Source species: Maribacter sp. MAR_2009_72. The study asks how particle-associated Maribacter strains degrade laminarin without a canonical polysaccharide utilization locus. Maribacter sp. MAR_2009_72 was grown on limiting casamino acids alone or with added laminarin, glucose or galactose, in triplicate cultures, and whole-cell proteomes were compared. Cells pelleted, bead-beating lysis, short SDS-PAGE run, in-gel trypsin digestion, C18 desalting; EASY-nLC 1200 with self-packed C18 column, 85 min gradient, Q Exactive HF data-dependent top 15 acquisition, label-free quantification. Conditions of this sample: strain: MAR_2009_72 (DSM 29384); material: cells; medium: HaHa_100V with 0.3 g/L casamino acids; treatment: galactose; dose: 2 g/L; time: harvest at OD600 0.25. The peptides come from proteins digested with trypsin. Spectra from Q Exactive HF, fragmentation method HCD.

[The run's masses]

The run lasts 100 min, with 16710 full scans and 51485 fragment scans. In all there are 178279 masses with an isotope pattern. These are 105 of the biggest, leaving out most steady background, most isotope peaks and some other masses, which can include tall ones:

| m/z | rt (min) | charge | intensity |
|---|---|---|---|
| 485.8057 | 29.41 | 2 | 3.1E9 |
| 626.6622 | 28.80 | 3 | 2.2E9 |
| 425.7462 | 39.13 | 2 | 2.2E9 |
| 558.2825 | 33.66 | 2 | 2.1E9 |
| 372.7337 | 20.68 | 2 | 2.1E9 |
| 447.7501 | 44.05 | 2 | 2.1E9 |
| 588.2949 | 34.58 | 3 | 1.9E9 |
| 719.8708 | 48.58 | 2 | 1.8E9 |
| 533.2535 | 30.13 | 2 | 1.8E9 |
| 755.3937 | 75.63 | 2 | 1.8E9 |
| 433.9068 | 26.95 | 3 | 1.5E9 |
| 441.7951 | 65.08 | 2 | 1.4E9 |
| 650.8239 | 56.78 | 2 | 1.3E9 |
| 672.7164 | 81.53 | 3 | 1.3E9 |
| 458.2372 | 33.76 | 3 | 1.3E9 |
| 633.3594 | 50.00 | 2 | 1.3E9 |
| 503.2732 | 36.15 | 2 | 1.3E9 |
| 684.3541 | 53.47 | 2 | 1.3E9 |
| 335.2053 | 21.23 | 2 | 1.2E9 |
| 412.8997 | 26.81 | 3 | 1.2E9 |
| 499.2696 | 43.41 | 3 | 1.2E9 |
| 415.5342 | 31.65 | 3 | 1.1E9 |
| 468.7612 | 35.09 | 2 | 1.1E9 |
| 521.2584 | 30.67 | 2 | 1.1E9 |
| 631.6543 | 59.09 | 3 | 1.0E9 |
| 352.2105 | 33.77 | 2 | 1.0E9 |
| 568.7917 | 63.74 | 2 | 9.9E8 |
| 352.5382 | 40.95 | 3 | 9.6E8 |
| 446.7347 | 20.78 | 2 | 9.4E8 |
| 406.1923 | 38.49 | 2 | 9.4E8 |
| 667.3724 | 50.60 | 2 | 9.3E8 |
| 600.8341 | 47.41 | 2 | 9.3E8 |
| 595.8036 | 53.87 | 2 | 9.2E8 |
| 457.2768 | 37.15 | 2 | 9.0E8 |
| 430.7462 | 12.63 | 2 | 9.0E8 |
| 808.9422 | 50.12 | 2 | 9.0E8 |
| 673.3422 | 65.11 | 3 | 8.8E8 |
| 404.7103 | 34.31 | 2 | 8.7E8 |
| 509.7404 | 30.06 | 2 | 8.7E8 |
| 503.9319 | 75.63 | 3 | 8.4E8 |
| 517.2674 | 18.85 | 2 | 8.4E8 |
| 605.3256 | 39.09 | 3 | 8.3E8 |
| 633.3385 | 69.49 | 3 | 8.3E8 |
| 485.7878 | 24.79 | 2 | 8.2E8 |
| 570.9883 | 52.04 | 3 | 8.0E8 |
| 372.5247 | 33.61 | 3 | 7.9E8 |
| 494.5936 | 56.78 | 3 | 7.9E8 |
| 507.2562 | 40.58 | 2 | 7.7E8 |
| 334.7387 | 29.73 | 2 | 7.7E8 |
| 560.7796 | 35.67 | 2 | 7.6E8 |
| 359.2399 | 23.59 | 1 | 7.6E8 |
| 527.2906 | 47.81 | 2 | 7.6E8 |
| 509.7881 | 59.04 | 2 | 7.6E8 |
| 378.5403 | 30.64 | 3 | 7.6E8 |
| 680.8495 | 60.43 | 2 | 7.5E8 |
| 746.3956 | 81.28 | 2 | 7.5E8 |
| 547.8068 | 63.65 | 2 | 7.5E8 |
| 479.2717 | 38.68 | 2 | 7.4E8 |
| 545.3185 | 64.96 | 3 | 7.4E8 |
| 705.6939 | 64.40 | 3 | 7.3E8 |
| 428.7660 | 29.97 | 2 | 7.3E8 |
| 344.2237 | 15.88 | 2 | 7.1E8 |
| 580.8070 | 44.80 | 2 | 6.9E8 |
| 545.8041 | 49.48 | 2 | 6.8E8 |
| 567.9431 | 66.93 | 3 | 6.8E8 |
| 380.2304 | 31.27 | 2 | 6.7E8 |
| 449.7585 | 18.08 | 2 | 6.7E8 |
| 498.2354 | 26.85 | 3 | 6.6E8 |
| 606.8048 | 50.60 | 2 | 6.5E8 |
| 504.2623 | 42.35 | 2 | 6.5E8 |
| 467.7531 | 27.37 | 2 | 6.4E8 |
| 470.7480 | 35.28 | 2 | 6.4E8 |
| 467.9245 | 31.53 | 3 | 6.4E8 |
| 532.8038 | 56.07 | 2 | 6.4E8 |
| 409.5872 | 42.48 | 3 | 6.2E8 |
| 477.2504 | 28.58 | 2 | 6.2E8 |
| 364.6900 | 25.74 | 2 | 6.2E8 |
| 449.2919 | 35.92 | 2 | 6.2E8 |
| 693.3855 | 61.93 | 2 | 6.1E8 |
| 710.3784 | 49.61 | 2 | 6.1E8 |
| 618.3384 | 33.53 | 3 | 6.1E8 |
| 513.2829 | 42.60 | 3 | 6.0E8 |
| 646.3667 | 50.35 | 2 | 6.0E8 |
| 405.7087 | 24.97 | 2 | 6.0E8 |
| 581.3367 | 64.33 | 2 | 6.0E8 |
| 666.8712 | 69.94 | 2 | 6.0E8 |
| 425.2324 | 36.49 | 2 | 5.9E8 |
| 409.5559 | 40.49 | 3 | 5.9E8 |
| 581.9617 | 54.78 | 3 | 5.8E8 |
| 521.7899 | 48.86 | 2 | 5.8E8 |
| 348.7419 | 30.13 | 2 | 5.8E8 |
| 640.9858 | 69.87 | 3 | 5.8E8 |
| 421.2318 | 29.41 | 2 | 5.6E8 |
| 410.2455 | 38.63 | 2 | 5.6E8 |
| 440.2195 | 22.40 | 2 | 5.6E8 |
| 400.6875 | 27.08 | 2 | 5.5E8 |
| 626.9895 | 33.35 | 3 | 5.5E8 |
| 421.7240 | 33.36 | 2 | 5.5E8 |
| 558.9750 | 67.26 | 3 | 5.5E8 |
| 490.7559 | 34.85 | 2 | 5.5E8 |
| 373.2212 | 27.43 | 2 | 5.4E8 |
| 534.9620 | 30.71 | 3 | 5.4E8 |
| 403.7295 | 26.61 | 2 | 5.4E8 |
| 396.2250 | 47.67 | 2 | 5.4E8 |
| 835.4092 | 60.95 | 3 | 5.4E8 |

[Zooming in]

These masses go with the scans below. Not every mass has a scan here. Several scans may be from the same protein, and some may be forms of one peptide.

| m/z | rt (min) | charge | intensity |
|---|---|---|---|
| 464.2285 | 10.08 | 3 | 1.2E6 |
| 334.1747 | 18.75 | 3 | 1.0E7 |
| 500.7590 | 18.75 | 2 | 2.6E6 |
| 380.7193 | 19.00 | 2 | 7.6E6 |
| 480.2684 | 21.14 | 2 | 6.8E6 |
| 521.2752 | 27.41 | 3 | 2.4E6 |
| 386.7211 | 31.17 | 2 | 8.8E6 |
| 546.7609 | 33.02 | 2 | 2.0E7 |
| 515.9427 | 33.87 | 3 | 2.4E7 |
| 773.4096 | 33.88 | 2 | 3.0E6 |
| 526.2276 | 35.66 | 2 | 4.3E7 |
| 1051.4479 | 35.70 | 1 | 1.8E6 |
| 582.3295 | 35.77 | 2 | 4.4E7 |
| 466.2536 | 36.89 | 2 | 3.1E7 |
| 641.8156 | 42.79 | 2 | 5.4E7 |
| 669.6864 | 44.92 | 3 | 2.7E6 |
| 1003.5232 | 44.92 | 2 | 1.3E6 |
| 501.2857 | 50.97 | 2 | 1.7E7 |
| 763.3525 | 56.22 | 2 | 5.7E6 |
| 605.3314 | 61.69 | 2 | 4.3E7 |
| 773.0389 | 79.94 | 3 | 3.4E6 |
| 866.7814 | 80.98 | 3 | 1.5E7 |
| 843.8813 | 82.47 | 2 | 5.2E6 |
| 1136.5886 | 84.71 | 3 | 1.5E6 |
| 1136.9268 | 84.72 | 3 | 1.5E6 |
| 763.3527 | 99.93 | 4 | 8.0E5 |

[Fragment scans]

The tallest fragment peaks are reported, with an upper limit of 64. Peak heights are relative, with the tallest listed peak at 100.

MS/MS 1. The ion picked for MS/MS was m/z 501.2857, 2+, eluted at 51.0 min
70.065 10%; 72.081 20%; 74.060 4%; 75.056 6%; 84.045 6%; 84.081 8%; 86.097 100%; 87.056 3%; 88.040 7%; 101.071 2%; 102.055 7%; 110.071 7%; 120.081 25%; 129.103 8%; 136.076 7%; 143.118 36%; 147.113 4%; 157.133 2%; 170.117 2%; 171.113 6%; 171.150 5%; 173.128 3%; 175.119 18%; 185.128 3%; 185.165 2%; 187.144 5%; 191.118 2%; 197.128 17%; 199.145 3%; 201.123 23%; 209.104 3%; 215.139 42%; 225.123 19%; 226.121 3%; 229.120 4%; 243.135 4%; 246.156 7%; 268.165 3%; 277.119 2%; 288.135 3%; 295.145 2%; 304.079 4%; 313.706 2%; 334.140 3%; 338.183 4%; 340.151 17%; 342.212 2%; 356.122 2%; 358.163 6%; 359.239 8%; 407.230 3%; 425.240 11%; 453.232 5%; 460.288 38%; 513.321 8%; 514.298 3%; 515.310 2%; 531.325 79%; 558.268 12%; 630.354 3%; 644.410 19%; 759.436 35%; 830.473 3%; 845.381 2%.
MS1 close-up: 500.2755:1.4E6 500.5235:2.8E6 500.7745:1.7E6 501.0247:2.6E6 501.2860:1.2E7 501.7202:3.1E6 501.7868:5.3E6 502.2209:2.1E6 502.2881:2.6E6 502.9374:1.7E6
Ranking:
1. ELDIATIAR (0.99)
Peak annotations:
175.119: y1
246.156: y2
359.239: y3
460.288: y4
531.325: y5
644.410: y6
759.436: y7
243.135: b2
358.163: b3
342.212: y3-NH3
513.321: y5-H2O
514.298: y5-NH3
313.706: y6-H2O++
225.123: b2-H2O
340.151: b3-H2O
453.232: b4-H2O
102.055: a1
215.139: a2
157.133: internal IA-CO
185.128: internal IA
201.123: internal LD-CO
229.120: internal LD
74.060: immonium T
84.045: immonium E-H2O
86.097: immonium L/I
88.040: immonium D

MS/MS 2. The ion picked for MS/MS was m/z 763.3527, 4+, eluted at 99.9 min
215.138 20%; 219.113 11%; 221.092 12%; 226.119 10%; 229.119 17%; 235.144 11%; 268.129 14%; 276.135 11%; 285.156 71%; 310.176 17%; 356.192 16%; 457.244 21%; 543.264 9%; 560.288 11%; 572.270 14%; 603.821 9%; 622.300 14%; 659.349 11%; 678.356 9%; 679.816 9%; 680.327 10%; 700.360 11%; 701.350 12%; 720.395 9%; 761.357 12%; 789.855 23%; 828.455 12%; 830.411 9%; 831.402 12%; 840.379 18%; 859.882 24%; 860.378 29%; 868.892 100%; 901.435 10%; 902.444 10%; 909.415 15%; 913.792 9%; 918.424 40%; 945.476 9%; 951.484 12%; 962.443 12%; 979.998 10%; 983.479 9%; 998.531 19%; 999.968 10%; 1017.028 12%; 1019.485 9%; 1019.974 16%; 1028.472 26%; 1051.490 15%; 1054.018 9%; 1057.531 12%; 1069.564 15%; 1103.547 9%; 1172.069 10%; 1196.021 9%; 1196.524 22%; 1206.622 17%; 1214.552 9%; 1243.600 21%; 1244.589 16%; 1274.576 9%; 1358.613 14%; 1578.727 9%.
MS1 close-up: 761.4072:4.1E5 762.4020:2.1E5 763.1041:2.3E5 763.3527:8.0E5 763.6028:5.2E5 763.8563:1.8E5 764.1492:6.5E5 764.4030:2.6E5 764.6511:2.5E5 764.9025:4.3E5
Ranking:
1. NAVAFGVN(deam)GYGYVGTGYDGENDKKDFYK as its M+1 isotope (0.90)
Peak annotations:
310.176: y2
457.244: y3
572.270: y4
700.360: y5
828.455: y6
1057.531: y8
1243.600: y10
622.300: y10++
1358.613: y11
679.816: y11++
761.357: y12++
1578.727: y13
789.855: y13++
840.379: y14++
868.892: y15++
918.424: y16++
999.968: y17++
1028.472: y18++
1196.021: y21++
285.156: b3
356.192: b4
560.288: b6
659.349: b7
831.402: b9
1051.490: b11
1214.552: b12
859.882: y15-H2O++
860.378: y15-NH3++
909.415: y16-H2O++
268.129: b3-NH3
543.264: b6-NH3
1196.524: b12-H2O
219.113: internal AF
221.092: internal GY
276.135: internal AFG

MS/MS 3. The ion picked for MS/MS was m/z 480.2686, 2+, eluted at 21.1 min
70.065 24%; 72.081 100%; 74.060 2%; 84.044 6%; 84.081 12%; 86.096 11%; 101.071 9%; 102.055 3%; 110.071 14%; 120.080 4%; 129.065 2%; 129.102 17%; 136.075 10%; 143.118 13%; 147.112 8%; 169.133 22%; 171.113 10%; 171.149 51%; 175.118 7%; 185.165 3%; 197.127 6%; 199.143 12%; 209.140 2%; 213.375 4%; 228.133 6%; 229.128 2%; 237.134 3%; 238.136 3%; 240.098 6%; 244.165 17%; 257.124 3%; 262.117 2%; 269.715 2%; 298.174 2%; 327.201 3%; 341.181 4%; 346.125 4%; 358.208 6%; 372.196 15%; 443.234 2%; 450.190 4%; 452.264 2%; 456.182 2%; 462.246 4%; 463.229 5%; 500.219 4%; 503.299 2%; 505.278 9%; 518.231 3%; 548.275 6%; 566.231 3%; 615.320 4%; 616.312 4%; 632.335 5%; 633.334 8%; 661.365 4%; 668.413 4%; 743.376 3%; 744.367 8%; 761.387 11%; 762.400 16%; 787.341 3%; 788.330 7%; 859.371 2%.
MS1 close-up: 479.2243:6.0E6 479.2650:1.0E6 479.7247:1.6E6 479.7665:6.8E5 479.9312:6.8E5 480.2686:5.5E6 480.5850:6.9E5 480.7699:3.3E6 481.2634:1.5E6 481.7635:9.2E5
Ranking:
1. VVQQFNPK (0.99)
Peak annotations:
147.112: y1
244.165: y2
358.208: y3
505.278: y4
633.334: y5
761.387: y6
199.143: b2
327.201: b3
129.102: y1-H2O
341.181: y3-NH3
616.312: y5-NH3
744.367: y6-NH3
171.149: a2
228.133: internal VQ
229.128: internal QQ-CO
257.124: internal QQ
262.117: internal FN
518.231: internal QQFN
70.065: immonium P
72.081: immonium V
84.044: immonium Q-NH3
84.081: immonium K-NH3
101.071: immonium Q
120.080: immonium F

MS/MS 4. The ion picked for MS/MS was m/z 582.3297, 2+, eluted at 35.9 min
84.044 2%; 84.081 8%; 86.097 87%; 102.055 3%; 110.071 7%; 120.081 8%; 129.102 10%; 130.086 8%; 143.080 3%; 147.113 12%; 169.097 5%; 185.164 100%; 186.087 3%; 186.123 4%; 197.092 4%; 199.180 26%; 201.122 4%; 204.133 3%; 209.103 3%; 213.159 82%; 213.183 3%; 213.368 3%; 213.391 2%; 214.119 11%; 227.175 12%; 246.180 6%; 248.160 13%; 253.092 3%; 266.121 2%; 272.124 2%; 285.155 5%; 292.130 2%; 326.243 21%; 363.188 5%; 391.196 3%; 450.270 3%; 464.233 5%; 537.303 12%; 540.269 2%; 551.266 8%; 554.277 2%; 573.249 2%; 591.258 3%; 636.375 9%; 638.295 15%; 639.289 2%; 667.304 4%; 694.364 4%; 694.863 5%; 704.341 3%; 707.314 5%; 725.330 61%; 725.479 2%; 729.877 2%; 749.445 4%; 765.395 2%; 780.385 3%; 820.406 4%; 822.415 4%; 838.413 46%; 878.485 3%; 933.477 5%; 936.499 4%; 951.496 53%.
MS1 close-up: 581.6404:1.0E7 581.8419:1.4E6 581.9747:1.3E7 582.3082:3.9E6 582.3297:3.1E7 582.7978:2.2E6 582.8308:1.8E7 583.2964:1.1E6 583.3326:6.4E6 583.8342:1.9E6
Ranking:
1. VIILSSSTDTK (0.99)
Peak annotations:
147.113: y1
248.160: y2
363.188: y3
464.233: y4
551.266: y5
638.295: y6
725.330: y7
838.413: y8
951.496: y9
213.159: b2
326.243: b3
129.102: y1-H2O
130.086: y1-NH3
707.314: y7-H2O
820.406: y8-H2O
185.164: a2
199.180: internal II-CO
201.122: internal LS
227.175: internal II
84.081: immonium K-NH3
86.097: immonium L/I

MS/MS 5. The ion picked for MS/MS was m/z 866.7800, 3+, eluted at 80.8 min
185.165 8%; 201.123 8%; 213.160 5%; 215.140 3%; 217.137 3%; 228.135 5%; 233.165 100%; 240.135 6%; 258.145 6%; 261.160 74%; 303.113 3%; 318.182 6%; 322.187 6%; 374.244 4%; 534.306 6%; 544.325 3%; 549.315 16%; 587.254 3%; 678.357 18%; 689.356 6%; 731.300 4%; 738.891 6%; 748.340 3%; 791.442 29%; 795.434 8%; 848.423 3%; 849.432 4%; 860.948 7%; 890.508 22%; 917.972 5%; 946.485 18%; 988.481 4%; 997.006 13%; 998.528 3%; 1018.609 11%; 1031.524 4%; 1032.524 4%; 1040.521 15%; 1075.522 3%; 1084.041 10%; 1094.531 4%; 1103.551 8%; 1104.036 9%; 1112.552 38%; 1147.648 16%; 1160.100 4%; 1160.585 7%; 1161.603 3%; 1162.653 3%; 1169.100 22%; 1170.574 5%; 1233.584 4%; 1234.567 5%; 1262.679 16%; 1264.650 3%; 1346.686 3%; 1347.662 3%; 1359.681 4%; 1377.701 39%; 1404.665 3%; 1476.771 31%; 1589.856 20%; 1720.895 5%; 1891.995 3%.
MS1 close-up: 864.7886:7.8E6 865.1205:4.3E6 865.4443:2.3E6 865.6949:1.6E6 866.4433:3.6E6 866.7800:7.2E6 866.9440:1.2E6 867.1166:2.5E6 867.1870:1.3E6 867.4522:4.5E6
Ranking:
1. LFLGSSTGNMLVDDEKVIENIFR as its M+1 isotope (0.99)
Peak annotations:
322.187: y2
549.315: y4
678.357: y5
791.442: y6
890.508: y7
1018.609: y8
1147.648: y9
1262.679: y10
1377.701: y11
689.356: y11++
1476.771: y12
738.891: y12++
1589.856: y13
795.434: y13++
1720.895: y14
860.948: y14++
917.972: y15++
946.485: y16++
997.006: y17++
1040.521: y18++
1084.041: y19++
1112.552: y20++
1169.100: y21++
261.160: b2
374.244: b3
1359.681: y11-H2O
1031.524: y18-H2O++
1075.522: y19-NH3++
1104.036: y20-NH3++
1160.585: y21-NH3++
1103.551: b11-H2O
233.165: a2
185.165: internal LV-CO
213.160: internal LV
228.135: internal NI
240.135: internal EK-H2O
258.145: internal EK
303.113: internal GNM
318.182: internal FLG

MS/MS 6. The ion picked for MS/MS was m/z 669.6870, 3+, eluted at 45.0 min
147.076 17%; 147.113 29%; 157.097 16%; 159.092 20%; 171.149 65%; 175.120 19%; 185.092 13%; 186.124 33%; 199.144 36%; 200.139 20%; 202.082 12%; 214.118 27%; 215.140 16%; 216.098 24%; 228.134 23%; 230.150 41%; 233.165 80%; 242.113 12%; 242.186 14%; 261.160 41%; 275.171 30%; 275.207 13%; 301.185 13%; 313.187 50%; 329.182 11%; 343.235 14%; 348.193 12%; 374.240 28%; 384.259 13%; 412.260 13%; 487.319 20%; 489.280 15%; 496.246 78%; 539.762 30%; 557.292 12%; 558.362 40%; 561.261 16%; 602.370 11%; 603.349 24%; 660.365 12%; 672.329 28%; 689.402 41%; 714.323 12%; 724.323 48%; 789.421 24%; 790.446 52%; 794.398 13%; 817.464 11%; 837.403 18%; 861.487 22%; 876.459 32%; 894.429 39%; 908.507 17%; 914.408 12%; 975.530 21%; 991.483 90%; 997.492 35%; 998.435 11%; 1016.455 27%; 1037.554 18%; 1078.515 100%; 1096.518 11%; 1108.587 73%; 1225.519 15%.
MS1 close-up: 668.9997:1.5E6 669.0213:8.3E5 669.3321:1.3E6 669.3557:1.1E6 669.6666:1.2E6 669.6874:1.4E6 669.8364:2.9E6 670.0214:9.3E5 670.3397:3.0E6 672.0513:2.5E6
Ranking:
1. VVNVSNTGGTTNATMAINLK as its M+2 isotope (0.98)
Peak annotations:
147.113: y1
374.240: y3
487.319: y4
558.362: y5
689.402: y6
790.446: y7
861.487: y8
975.530: y9
199.144: b2
313.187: b3
412.260: b4
242.186: y2-H2O
171.149: a2
384.259: a4
216.098: internal TGG

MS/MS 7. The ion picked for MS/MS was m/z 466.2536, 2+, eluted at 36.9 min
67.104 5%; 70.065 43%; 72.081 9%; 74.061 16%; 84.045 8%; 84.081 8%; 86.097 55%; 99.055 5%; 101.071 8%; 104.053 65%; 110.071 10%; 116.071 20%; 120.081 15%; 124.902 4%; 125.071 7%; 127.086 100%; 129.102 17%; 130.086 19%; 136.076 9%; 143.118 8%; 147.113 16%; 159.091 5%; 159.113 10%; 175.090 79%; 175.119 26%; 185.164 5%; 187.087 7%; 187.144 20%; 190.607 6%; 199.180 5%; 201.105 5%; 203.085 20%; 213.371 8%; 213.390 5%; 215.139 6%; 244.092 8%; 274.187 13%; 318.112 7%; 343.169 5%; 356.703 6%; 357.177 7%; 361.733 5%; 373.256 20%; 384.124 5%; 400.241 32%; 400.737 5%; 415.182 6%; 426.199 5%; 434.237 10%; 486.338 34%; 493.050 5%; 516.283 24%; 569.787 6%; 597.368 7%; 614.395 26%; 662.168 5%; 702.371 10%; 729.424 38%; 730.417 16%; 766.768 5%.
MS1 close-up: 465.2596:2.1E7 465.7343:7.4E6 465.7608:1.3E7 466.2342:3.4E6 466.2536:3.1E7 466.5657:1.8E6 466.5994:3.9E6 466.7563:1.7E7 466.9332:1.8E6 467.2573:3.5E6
Ranking:
1. AMDQLVVR (0.99)
Peak annotations:
175.119: y1
274.187: y2
373.256: y3
486.338: y4
614.395: y5
729.424: y6
203.085: b2
318.112: b3
597.368: y5-NH3
356.703: y6-NH3++
175.090: a2
244.092: internal DQ
357.177: internal DQL
72.081: immonium V
84.045: immonium Q-NH3
86.097: immonium L/I
101.071: immonium Q
104.053: immonium M

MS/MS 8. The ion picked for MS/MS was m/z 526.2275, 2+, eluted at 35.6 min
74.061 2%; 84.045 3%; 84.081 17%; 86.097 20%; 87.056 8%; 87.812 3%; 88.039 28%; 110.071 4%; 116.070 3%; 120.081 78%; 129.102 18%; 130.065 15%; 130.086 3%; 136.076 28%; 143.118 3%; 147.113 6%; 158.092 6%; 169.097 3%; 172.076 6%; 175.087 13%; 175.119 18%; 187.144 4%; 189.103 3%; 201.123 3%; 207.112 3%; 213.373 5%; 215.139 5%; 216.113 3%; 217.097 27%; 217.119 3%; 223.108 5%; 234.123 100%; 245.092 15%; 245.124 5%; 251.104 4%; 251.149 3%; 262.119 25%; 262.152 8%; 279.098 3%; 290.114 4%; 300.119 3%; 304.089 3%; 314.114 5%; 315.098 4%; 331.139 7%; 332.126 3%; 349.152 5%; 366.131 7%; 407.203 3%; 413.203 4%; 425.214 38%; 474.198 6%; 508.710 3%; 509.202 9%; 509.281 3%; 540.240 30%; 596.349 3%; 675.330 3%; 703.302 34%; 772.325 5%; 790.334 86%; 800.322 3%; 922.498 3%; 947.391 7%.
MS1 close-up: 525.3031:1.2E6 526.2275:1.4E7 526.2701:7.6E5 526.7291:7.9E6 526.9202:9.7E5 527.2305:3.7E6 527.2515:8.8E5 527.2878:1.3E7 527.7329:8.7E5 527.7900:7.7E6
Ranking:
1. NFSYDYSR (0.99)
Peak annotations:
175.119: y1
262.152: y2
425.214: y3
540.240: y4
703.302: y5
790.334: y6
262.119: b2
349.152: b3
158.092: y1-NH3
245.124: y2-NH3
407.203: y3-H2O
772.325: y6-H2O
245.092: b2-NH3
331.139: b3-H2O
332.126: b3-NH3
87.056: a1
234.123: a2
223.108: internal SY-CO
251.104: internal SY
279.098: internal YD
366.131: internal SYD
88.039: immonium D
120.081: immonium F
136.076: immonium Y

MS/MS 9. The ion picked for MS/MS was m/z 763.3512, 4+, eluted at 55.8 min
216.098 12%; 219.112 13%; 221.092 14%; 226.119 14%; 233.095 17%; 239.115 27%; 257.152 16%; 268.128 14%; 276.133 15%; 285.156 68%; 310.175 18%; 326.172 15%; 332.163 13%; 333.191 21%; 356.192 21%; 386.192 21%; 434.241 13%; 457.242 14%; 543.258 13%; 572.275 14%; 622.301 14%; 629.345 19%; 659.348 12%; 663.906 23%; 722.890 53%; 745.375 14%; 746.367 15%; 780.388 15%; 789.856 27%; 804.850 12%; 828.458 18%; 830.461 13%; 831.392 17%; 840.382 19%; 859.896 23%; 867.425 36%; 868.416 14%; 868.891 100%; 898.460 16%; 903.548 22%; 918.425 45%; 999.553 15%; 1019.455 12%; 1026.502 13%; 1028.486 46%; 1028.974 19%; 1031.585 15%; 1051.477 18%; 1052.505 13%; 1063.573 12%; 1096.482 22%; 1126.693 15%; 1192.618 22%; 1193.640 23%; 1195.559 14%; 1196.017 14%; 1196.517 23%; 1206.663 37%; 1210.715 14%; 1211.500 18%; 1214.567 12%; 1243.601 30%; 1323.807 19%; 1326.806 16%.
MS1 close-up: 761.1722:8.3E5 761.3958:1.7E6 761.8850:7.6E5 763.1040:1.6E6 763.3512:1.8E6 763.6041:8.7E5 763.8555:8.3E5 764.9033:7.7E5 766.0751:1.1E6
Ranking:
1. NAVAFGVN(deam)GYGYVGTGYDGENDKKDFYK as its M+1 isotope (0.90)
Peak annotations:
310.175: y2
457.242: y3
572.275: y4
828.458: y6
1243.601: y10
622.301: y10++
789.856: y13++
840.382: y14++
868.891: y15++
918.425: y16++
1028.486: y18++
1196.017: y21++
285.156: b3
356.192: b4
659.348: b7
831.392: b9
1051.477: b11
1214.567: b12
859.896: y15-H2O++
1019.455: y18-H2O++
268.128: b3-NH3
543.258: b6-NH3
1196.517: b12-H2O
216.098: internal GTG
219.112: internal AF
221.092: internal GY
276.133: internal AFG

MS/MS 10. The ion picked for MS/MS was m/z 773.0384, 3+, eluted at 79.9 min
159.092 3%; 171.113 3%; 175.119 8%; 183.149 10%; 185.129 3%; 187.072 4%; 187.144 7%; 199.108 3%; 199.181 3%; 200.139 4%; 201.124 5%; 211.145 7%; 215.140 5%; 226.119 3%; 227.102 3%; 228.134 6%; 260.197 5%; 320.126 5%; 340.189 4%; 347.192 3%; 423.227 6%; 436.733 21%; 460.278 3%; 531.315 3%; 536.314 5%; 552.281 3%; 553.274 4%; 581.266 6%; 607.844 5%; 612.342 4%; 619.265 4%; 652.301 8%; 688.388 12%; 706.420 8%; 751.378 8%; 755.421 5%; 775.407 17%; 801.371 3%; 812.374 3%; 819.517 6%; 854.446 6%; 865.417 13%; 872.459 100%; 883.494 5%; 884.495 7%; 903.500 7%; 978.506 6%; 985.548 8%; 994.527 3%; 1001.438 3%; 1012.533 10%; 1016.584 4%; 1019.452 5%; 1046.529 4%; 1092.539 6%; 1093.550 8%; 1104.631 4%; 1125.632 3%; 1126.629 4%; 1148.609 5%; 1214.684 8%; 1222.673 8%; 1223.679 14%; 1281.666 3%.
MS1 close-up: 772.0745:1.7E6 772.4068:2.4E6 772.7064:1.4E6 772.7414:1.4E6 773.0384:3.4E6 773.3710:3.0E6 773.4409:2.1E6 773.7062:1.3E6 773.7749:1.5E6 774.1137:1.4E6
Ranking:
1. ADFGDISIMSMYLPSGTNIQR as its M+1 isotope (0.90)
Peak annotations:
175.119: y1
775.407: y7
872.459: y8
436.733: y8++
985.548: y9
1148.609: y10
187.072: b2
854.446: y8-H2O
1019.452: b10-H2O
320.126: internal DFG

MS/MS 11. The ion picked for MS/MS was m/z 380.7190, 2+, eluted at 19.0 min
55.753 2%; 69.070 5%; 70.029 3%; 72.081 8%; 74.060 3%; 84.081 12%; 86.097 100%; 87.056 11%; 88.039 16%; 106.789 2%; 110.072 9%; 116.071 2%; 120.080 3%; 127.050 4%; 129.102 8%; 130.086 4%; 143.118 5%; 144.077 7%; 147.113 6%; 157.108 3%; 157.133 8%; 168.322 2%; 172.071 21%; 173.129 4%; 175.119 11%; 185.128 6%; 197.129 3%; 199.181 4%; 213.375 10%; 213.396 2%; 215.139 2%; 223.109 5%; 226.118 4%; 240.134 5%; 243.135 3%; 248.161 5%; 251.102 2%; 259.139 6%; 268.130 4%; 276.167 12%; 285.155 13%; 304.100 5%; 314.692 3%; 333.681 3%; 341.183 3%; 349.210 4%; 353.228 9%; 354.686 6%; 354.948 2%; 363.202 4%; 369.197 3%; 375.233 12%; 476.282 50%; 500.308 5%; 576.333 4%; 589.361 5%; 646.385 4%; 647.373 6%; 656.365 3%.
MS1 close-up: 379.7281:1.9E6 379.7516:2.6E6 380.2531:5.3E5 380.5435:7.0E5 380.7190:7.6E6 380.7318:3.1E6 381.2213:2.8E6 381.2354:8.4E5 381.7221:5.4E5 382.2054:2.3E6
Ranking:
1. NGLTVTR (0.99)
Peak annotations:
175.119: y1
276.167: y2
375.233: y3
476.282: y4
589.361: y5
646.385: y6
172.071: b2
285.155: b3
157.108: y1-H2O
259.139: y2-NH3
314.692: y6-H2O++
268.130: b3-NH3
87.056: a1
144.077: a2
197.129: internal LT-H2O
215.139: internal LT
72.081: immonium V
74.060: immonium T
86.097: immonium L/I

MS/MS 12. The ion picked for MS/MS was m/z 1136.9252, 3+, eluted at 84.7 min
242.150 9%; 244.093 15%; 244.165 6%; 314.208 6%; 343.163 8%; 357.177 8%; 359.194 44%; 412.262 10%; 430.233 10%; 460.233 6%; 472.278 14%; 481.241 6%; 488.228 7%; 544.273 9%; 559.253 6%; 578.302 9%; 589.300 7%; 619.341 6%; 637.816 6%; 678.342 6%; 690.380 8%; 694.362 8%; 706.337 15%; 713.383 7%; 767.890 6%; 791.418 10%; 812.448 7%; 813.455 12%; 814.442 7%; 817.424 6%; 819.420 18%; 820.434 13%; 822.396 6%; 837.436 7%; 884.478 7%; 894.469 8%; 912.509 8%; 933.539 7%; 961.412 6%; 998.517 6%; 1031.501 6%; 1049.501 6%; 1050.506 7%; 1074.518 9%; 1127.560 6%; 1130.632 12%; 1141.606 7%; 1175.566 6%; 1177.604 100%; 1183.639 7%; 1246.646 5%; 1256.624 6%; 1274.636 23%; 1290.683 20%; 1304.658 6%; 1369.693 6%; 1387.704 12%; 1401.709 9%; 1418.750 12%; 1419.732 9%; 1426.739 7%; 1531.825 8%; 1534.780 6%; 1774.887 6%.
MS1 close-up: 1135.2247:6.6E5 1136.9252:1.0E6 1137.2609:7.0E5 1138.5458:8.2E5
Ranking:
1. VITPNTSVFDAELFVDQLQIPWGFAFLPDK as its M+1 isotope (0.99)
Peak annotations:
359.194: y3
472.278: y4
619.341: y5
690.380: y6
837.436: y7
894.469: y8
1177.604: y10
589.300: y10++
1290.683: y11
1418.750: y12
1531.825: y13
1774.887: y15
314.208: b3
713.383: b7
812.448: b8
1274.636: b12
1387.704: b13
1534.780: b14
820.434: y7-NH3
1401.709: y12-NH3
1127.560: b11-H2O
1256.624: b12-H2O
1369.693: b13-H2O
242.150: internal QL
244.093: internal DQ
343.163: internal VDQ
357.177: internal DQL
488.228: internal PWGF
706.337: internal PWGFAF
813.455: b8 M+1

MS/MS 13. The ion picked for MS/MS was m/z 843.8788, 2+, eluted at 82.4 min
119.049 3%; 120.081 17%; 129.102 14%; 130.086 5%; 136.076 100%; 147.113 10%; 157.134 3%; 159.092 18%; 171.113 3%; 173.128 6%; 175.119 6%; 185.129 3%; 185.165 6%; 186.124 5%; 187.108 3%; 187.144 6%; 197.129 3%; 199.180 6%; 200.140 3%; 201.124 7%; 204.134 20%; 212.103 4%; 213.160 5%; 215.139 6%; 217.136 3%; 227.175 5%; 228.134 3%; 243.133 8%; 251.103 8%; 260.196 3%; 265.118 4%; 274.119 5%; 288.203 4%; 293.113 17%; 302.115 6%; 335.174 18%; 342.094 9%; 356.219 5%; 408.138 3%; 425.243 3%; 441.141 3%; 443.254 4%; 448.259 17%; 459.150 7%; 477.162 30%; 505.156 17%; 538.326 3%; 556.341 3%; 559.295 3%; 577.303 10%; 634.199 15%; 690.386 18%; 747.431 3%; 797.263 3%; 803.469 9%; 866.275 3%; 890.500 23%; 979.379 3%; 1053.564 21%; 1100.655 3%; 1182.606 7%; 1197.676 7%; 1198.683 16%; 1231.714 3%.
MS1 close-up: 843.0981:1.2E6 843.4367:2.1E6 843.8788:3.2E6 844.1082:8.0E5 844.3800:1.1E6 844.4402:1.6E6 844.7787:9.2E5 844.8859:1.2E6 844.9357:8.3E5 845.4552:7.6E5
Ranking:
1. (pyro)-QDDYEYSILELMGK (0.99)
Peak annotations:
147.113: y1
204.134: y2
335.174: y3
448.259: y4
577.303: y5
690.386: y6
803.469: y7
890.500: y8
1053.564: y9
1182.606: y10
342.094: b3
505.156: b4
634.199: b5
797.263: b6
129.102: y1-H2O
130.086: y1-NH3
186.124: y2-H2O
187.108: y2-NH3
559.295: y5-H2O
866.275: b7-H2O
477.162: a4
173.128: internal SI-CO
199.180: internal IL-CO
201.124: internal SI
215.139: internal LE-CO
227.175: internal IL
243.133: internal LE
251.103: internal YS
265.118: internal YE-CO
293.113: internal YE
356.219: internal ILE
408.138: internal DYE
136.076: immonium Y

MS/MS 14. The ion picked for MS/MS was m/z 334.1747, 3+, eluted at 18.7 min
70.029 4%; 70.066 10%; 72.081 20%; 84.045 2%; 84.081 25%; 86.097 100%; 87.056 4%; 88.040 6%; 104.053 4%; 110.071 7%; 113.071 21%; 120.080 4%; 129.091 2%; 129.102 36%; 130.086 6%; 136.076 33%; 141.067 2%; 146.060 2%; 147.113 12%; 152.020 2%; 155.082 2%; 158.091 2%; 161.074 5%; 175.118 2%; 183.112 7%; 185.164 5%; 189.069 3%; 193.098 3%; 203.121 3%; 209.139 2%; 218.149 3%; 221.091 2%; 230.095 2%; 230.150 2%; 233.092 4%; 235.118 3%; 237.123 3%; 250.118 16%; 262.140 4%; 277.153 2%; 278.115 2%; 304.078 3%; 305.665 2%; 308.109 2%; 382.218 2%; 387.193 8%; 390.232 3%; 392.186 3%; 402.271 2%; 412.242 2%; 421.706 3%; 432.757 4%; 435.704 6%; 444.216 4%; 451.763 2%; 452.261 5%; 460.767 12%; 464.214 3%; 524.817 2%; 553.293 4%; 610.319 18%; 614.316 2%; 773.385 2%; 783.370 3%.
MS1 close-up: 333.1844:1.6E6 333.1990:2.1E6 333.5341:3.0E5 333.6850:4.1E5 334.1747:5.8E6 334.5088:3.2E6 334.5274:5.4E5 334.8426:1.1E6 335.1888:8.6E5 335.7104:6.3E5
Ranking:
1. LNYGYKDK (0.99)
Peak annotations:
147.113: y1
262.140: y2
390.232: y3
553.293: y4
277.153: y4++
610.319: y5
305.665: y5++
773.385: y6
387.193: y6++
444.216: y7++
129.102: y1-H2O
130.086: y1-NH3
435.704: y7-NH3++
193.098: internal YG-CO
221.091: internal YG
250.118: internal NY-CO
278.115: internal NY
464.214: internal GYKD
84.081: immonium K-NH3
86.097: immonium L/I
87.056: immonium N
88.040: immonium D
136.076: immonium Y

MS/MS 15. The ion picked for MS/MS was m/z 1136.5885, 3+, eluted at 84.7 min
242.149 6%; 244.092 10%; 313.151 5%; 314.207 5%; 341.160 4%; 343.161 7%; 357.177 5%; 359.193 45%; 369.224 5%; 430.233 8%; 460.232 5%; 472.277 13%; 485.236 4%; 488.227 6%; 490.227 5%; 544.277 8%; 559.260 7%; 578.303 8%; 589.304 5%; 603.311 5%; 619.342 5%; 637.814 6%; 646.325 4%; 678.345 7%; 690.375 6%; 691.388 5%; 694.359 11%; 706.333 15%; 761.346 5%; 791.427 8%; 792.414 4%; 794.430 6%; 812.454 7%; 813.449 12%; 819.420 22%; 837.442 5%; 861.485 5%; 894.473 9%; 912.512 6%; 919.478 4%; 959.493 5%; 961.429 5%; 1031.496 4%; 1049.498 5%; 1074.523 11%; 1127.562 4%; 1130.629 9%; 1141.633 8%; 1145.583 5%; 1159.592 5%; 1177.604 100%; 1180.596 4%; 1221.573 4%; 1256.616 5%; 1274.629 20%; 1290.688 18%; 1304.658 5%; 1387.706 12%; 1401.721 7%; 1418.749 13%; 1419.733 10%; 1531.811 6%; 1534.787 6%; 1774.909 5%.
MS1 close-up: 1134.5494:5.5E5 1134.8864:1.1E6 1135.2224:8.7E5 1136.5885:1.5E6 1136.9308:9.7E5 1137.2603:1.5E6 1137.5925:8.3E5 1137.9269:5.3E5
Ranking:
1. VITPNTSVFDAELFVDQLQIPWGFAFLPDK (0.99)
Peak annotations:
359.193: y3
472.277: y4
619.342: y5
690.375: y6
837.442: y7
894.473: y8
1177.604: y10
589.304: y10++
1290.688: y11
1418.749: y12
1531.811: y13
1774.909: y15
314.207: b3
812.454: b8
1145.583: b11
1274.629: b12
1387.706: b13
1534.787: b14
1159.592: y10-H2O
1401.721: y12-NH3
794.430: b8-H2O
1127.562: b11-H2O
1256.616: b12-H2O
242.149: internal QL
244.092: internal DQ
313.151: internal TPN
341.160: internal PWG
343.161: internal VDQ
357.177: internal DQL
485.236: internal DQLQ
488.227: internal PWGF
490.227: internal FVDQ
706.333: internal PWGFAF

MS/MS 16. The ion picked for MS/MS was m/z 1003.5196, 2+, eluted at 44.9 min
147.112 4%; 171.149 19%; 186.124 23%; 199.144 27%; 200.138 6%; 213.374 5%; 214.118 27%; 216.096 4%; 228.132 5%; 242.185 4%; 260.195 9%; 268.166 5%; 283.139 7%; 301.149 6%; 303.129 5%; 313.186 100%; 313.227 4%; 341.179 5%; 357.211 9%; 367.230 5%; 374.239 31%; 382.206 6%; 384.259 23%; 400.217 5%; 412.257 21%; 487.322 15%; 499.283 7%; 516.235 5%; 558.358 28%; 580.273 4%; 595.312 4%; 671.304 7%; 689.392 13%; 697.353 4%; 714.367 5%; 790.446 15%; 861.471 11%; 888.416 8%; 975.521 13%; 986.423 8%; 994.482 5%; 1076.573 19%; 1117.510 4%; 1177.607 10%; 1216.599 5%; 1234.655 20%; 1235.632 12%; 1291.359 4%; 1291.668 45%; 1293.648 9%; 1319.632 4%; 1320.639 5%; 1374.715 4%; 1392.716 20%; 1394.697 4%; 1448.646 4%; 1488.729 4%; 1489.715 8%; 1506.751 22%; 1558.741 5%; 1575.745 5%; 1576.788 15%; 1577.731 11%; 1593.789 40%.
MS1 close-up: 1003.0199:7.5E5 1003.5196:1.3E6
Ranking:
1. VVNVSNTGGTTNATMAINLK as its M+1 isotope (0.99)
Peak annotations:
147.112: y1
260.195: y2
374.239: y3
487.322: y4
558.358: y5
689.392: y6
790.446: y7
861.471: y8
975.521: y9
1076.573: y10
1177.607: y11
1234.655: y12
1291.668: y13
1392.716: y14
1506.751: y15
1593.789: y16
199.144: b2
313.186: b3
412.257: b4
499.283: b5
714.367: b7
242.185: y2-H2O
357.211: y3-NH3
1374.715: y14-H2O
1488.729: y15-H2O
1489.715: y15-NH3
1576.788: y16-NH3
595.312: b6-H2O
697.353: b7-NH3
171.149: a2
384.259: a4
186.124: internal VN-CO
200.138: internal IN-CO
214.118: internal VN
216.096: internal NT
228.132: internal IN
283.139: internal NVS-H2O
301.149: internal NVS
303.129: internal SNT
400.217: internal VNVS

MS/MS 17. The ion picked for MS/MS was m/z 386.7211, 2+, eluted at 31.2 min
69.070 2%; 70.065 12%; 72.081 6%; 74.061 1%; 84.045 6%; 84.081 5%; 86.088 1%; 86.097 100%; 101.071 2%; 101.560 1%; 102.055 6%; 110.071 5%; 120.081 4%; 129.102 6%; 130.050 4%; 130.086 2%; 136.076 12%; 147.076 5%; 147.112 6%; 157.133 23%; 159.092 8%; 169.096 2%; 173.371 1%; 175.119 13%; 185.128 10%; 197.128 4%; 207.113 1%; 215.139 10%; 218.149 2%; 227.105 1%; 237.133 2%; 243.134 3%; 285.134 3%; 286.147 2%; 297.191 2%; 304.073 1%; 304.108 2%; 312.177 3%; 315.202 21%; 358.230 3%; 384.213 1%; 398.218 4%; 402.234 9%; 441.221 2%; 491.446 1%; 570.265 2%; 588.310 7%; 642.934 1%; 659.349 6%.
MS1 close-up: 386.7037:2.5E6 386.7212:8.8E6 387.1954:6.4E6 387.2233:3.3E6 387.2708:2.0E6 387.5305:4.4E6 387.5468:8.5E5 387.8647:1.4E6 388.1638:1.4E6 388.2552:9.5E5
Ranking:
1. LAWSPAK (0.99)
Peak annotations:
147.112: y1
218.149: y2
315.202: y3
402.234: y4
588.310: y5
659.349: y6
185.128: b2
129.102: y1-H2O
130.086: y1-NH3
297.191: y3-H2O
286.147: y5-NH3++
157.133: a2
169.096: internal PA
70.065: immonium P
84.081: immonium K-NH3
86.097: immonium L/I
159.092: immonium W

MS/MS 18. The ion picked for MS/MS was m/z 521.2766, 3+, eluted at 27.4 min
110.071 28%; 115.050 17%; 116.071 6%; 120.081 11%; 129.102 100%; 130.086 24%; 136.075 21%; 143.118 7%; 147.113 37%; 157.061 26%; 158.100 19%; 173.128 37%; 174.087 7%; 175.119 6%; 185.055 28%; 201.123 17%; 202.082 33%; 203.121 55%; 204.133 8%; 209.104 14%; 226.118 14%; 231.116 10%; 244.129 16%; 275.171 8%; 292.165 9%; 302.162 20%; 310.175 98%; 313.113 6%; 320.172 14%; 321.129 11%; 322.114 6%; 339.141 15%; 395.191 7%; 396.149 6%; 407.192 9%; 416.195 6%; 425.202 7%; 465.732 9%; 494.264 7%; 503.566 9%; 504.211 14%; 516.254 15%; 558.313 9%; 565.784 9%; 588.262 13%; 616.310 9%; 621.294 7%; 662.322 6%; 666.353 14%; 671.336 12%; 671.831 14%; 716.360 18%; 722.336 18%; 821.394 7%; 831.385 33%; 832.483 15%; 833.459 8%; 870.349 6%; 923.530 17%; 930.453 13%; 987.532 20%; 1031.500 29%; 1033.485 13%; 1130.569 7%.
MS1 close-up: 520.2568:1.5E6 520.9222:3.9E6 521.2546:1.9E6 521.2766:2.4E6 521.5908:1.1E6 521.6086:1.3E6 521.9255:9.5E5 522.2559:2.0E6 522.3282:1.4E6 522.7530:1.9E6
Ranking:
1. MVTDKPGNVM(ox)VVAGK (0.99)
Peak annotations:
147.113: y1
204.133: y2
275.171: y3
833.459: y8
987.532: y10
494.264: y10++
558.313: y11++
666.353: y13++
231.116: b2
129.102: y1-H2O
130.086: y1-NH3
302.162: y6-NH3++
923.530: y10-CH4SO
671.336: b13-NH3++
203.121: a2
671.831: b13-NH3++ M+1

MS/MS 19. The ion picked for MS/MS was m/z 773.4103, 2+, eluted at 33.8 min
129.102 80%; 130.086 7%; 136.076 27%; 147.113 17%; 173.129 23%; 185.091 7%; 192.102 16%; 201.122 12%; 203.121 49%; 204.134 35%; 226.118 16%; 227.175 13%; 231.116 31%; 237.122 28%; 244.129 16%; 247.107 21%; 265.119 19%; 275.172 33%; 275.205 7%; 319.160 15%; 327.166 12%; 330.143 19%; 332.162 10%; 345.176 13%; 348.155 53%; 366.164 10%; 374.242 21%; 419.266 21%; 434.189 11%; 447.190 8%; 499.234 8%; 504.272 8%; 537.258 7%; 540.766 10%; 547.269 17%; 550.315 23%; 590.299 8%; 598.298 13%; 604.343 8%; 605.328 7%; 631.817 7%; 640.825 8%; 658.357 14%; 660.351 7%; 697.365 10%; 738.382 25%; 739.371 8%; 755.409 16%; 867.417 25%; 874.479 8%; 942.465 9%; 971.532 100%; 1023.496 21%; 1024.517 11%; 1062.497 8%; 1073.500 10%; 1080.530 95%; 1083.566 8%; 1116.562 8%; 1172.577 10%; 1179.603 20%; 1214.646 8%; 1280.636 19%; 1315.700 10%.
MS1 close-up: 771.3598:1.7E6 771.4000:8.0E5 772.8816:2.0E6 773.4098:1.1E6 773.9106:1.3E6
Compared with scan 18, this peptide measures about 16.00 Da lighter. Shared peaks include scan 18's b2, y1, y2 and y3. Shifted by that mass, divided by the ion's charge: that scan's y10 to 971.532, y11++ to 550.315, y13++ to 658.357.
Ranking:
1. MVTDKPGNVMVVAGK (0.99)
Peak annotations:
147.113: y1
204.134: y2
275.172: y3
374.242: y4
604.343: y6
874.479: y9
971.532: y10
550.315: y11++
1214.646: y12
1315.700: y13
658.357: y13++
231.116: b2
332.162: b3
447.190: b4
942.465: b9
1073.500: b10
537.258: b10++
1172.577: b11
129.102: y1-H2O
130.086: y1-NH3
203.121: a2
327.166: internal TDK-H2O
345.176: internal TDK
499.234: internal PGNVM
598.298: internal PGNVMV

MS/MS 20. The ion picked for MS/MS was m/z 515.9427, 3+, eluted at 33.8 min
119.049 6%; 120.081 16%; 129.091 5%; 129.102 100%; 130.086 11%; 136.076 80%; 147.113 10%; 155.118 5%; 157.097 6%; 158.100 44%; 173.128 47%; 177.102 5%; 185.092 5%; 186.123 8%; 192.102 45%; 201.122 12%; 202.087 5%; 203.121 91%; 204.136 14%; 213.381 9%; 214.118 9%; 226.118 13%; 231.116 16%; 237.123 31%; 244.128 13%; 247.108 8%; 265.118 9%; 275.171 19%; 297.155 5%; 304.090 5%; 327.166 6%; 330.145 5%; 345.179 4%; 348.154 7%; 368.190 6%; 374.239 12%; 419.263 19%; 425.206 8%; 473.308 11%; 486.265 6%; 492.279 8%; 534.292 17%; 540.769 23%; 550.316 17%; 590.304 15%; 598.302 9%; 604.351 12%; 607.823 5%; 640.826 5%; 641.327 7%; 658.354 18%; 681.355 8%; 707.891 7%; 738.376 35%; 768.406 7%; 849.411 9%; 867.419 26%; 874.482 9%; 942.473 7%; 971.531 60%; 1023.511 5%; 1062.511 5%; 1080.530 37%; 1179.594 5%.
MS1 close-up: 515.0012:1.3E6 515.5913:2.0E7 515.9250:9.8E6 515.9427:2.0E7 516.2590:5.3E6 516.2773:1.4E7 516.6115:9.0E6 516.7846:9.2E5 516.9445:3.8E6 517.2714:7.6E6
The same neutral mass as scan 19, at another charge and at about the same time. Recurring here: scan 19's y2, y3, y4, y6, y9, y10, y11++ and y13++.
Ranking:
1. MVTDKPGNVMVVAGK (0.99)
Peak annotations:
147.113: y1
204.136: y2
275.171: y3
374.239: y4
473.308: y5
604.351: y6
874.482: y9
971.531: y10
486.265: y10++
550.316: y11++
607.823: y12++
658.354: y13++
707.891: y14++
231.116: b2
942.473: b9
129.102: y1-H2O
130.086: y1-NH3
186.123: y2-H2O
203.121: a2
327.166: internal TDK-H2O
345.179: internal TDK
368.190: internal PGNV
598.302: internal PGNVMV
Likely co-fragmented peptide: YTTVGGVEGFDGSKK (3+), giving b2 265.118, y4 419.263, y6 681.355, y7 738.376, y8 867.419, y10 1023.511, y11 1080.530, y12 1179.594

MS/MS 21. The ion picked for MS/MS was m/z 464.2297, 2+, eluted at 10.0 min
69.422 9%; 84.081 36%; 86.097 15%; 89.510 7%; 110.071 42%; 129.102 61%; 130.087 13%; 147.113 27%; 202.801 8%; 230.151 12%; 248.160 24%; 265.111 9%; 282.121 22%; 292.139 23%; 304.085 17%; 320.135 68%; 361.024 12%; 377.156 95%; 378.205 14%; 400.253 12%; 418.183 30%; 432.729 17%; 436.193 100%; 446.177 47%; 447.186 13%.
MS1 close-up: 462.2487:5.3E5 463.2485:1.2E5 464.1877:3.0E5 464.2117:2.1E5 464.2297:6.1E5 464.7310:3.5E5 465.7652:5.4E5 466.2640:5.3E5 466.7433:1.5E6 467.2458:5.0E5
Ranking: no reliable match

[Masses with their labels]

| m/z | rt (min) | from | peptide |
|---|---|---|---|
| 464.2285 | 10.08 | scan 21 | unassigned |
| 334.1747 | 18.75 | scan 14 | LNYGYKDK |
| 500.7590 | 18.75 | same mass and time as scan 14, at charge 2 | LNYGYKDK |
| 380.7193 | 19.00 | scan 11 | NGLTVTR |
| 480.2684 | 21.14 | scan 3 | VVQQFNPK |
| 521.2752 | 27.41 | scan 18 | MVTDKPGNVM(ox)VVAGK |
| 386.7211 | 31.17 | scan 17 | LAWSPAK |
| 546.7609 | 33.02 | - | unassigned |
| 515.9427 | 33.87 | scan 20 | MVTDKPGNVMVVAGK |
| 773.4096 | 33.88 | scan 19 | MVTDKPGNVMVVAGK |
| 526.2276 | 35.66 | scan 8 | NFSYDYSR |
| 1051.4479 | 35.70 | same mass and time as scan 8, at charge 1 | NFSYDYSR |
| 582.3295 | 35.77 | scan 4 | VIILSSSTDTK |
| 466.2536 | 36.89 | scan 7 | AMDQLVVR |
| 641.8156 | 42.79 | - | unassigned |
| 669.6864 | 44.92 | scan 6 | VVNVSNTGGTTNATMAINLK as its M+2 isotope |
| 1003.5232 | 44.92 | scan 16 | VVNVSNTGGTTNATMAINLK as its M+1 isotope |
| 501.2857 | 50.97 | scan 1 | ELDIATIAR |
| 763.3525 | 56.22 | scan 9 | NAVAFGVN(deam)GYGYVGTGYDGENDKKDFYK as its M+1 isotope |
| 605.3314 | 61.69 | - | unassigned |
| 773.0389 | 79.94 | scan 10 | ADFGDISIMSMYLPSGTNIQR as its M+1 isotope |
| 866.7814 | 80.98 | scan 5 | LFLGSSTGNMLVDDEKVIENIFR as its M+1 isotope |
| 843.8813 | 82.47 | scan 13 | (pyro)-QDDYEYSILELMGK |
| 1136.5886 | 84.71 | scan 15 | VITPNTSVFDAELFVDQLQIPWGFAFLPDK |
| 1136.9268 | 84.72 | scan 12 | VITPNTSVFDAELFVDQLQIPWGFAFLPDK as its M+1 isotope |
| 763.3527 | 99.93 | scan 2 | NAVAFGVN(deam)GYGYVGTGYDGENDKKDFYK as its M+1 isotope |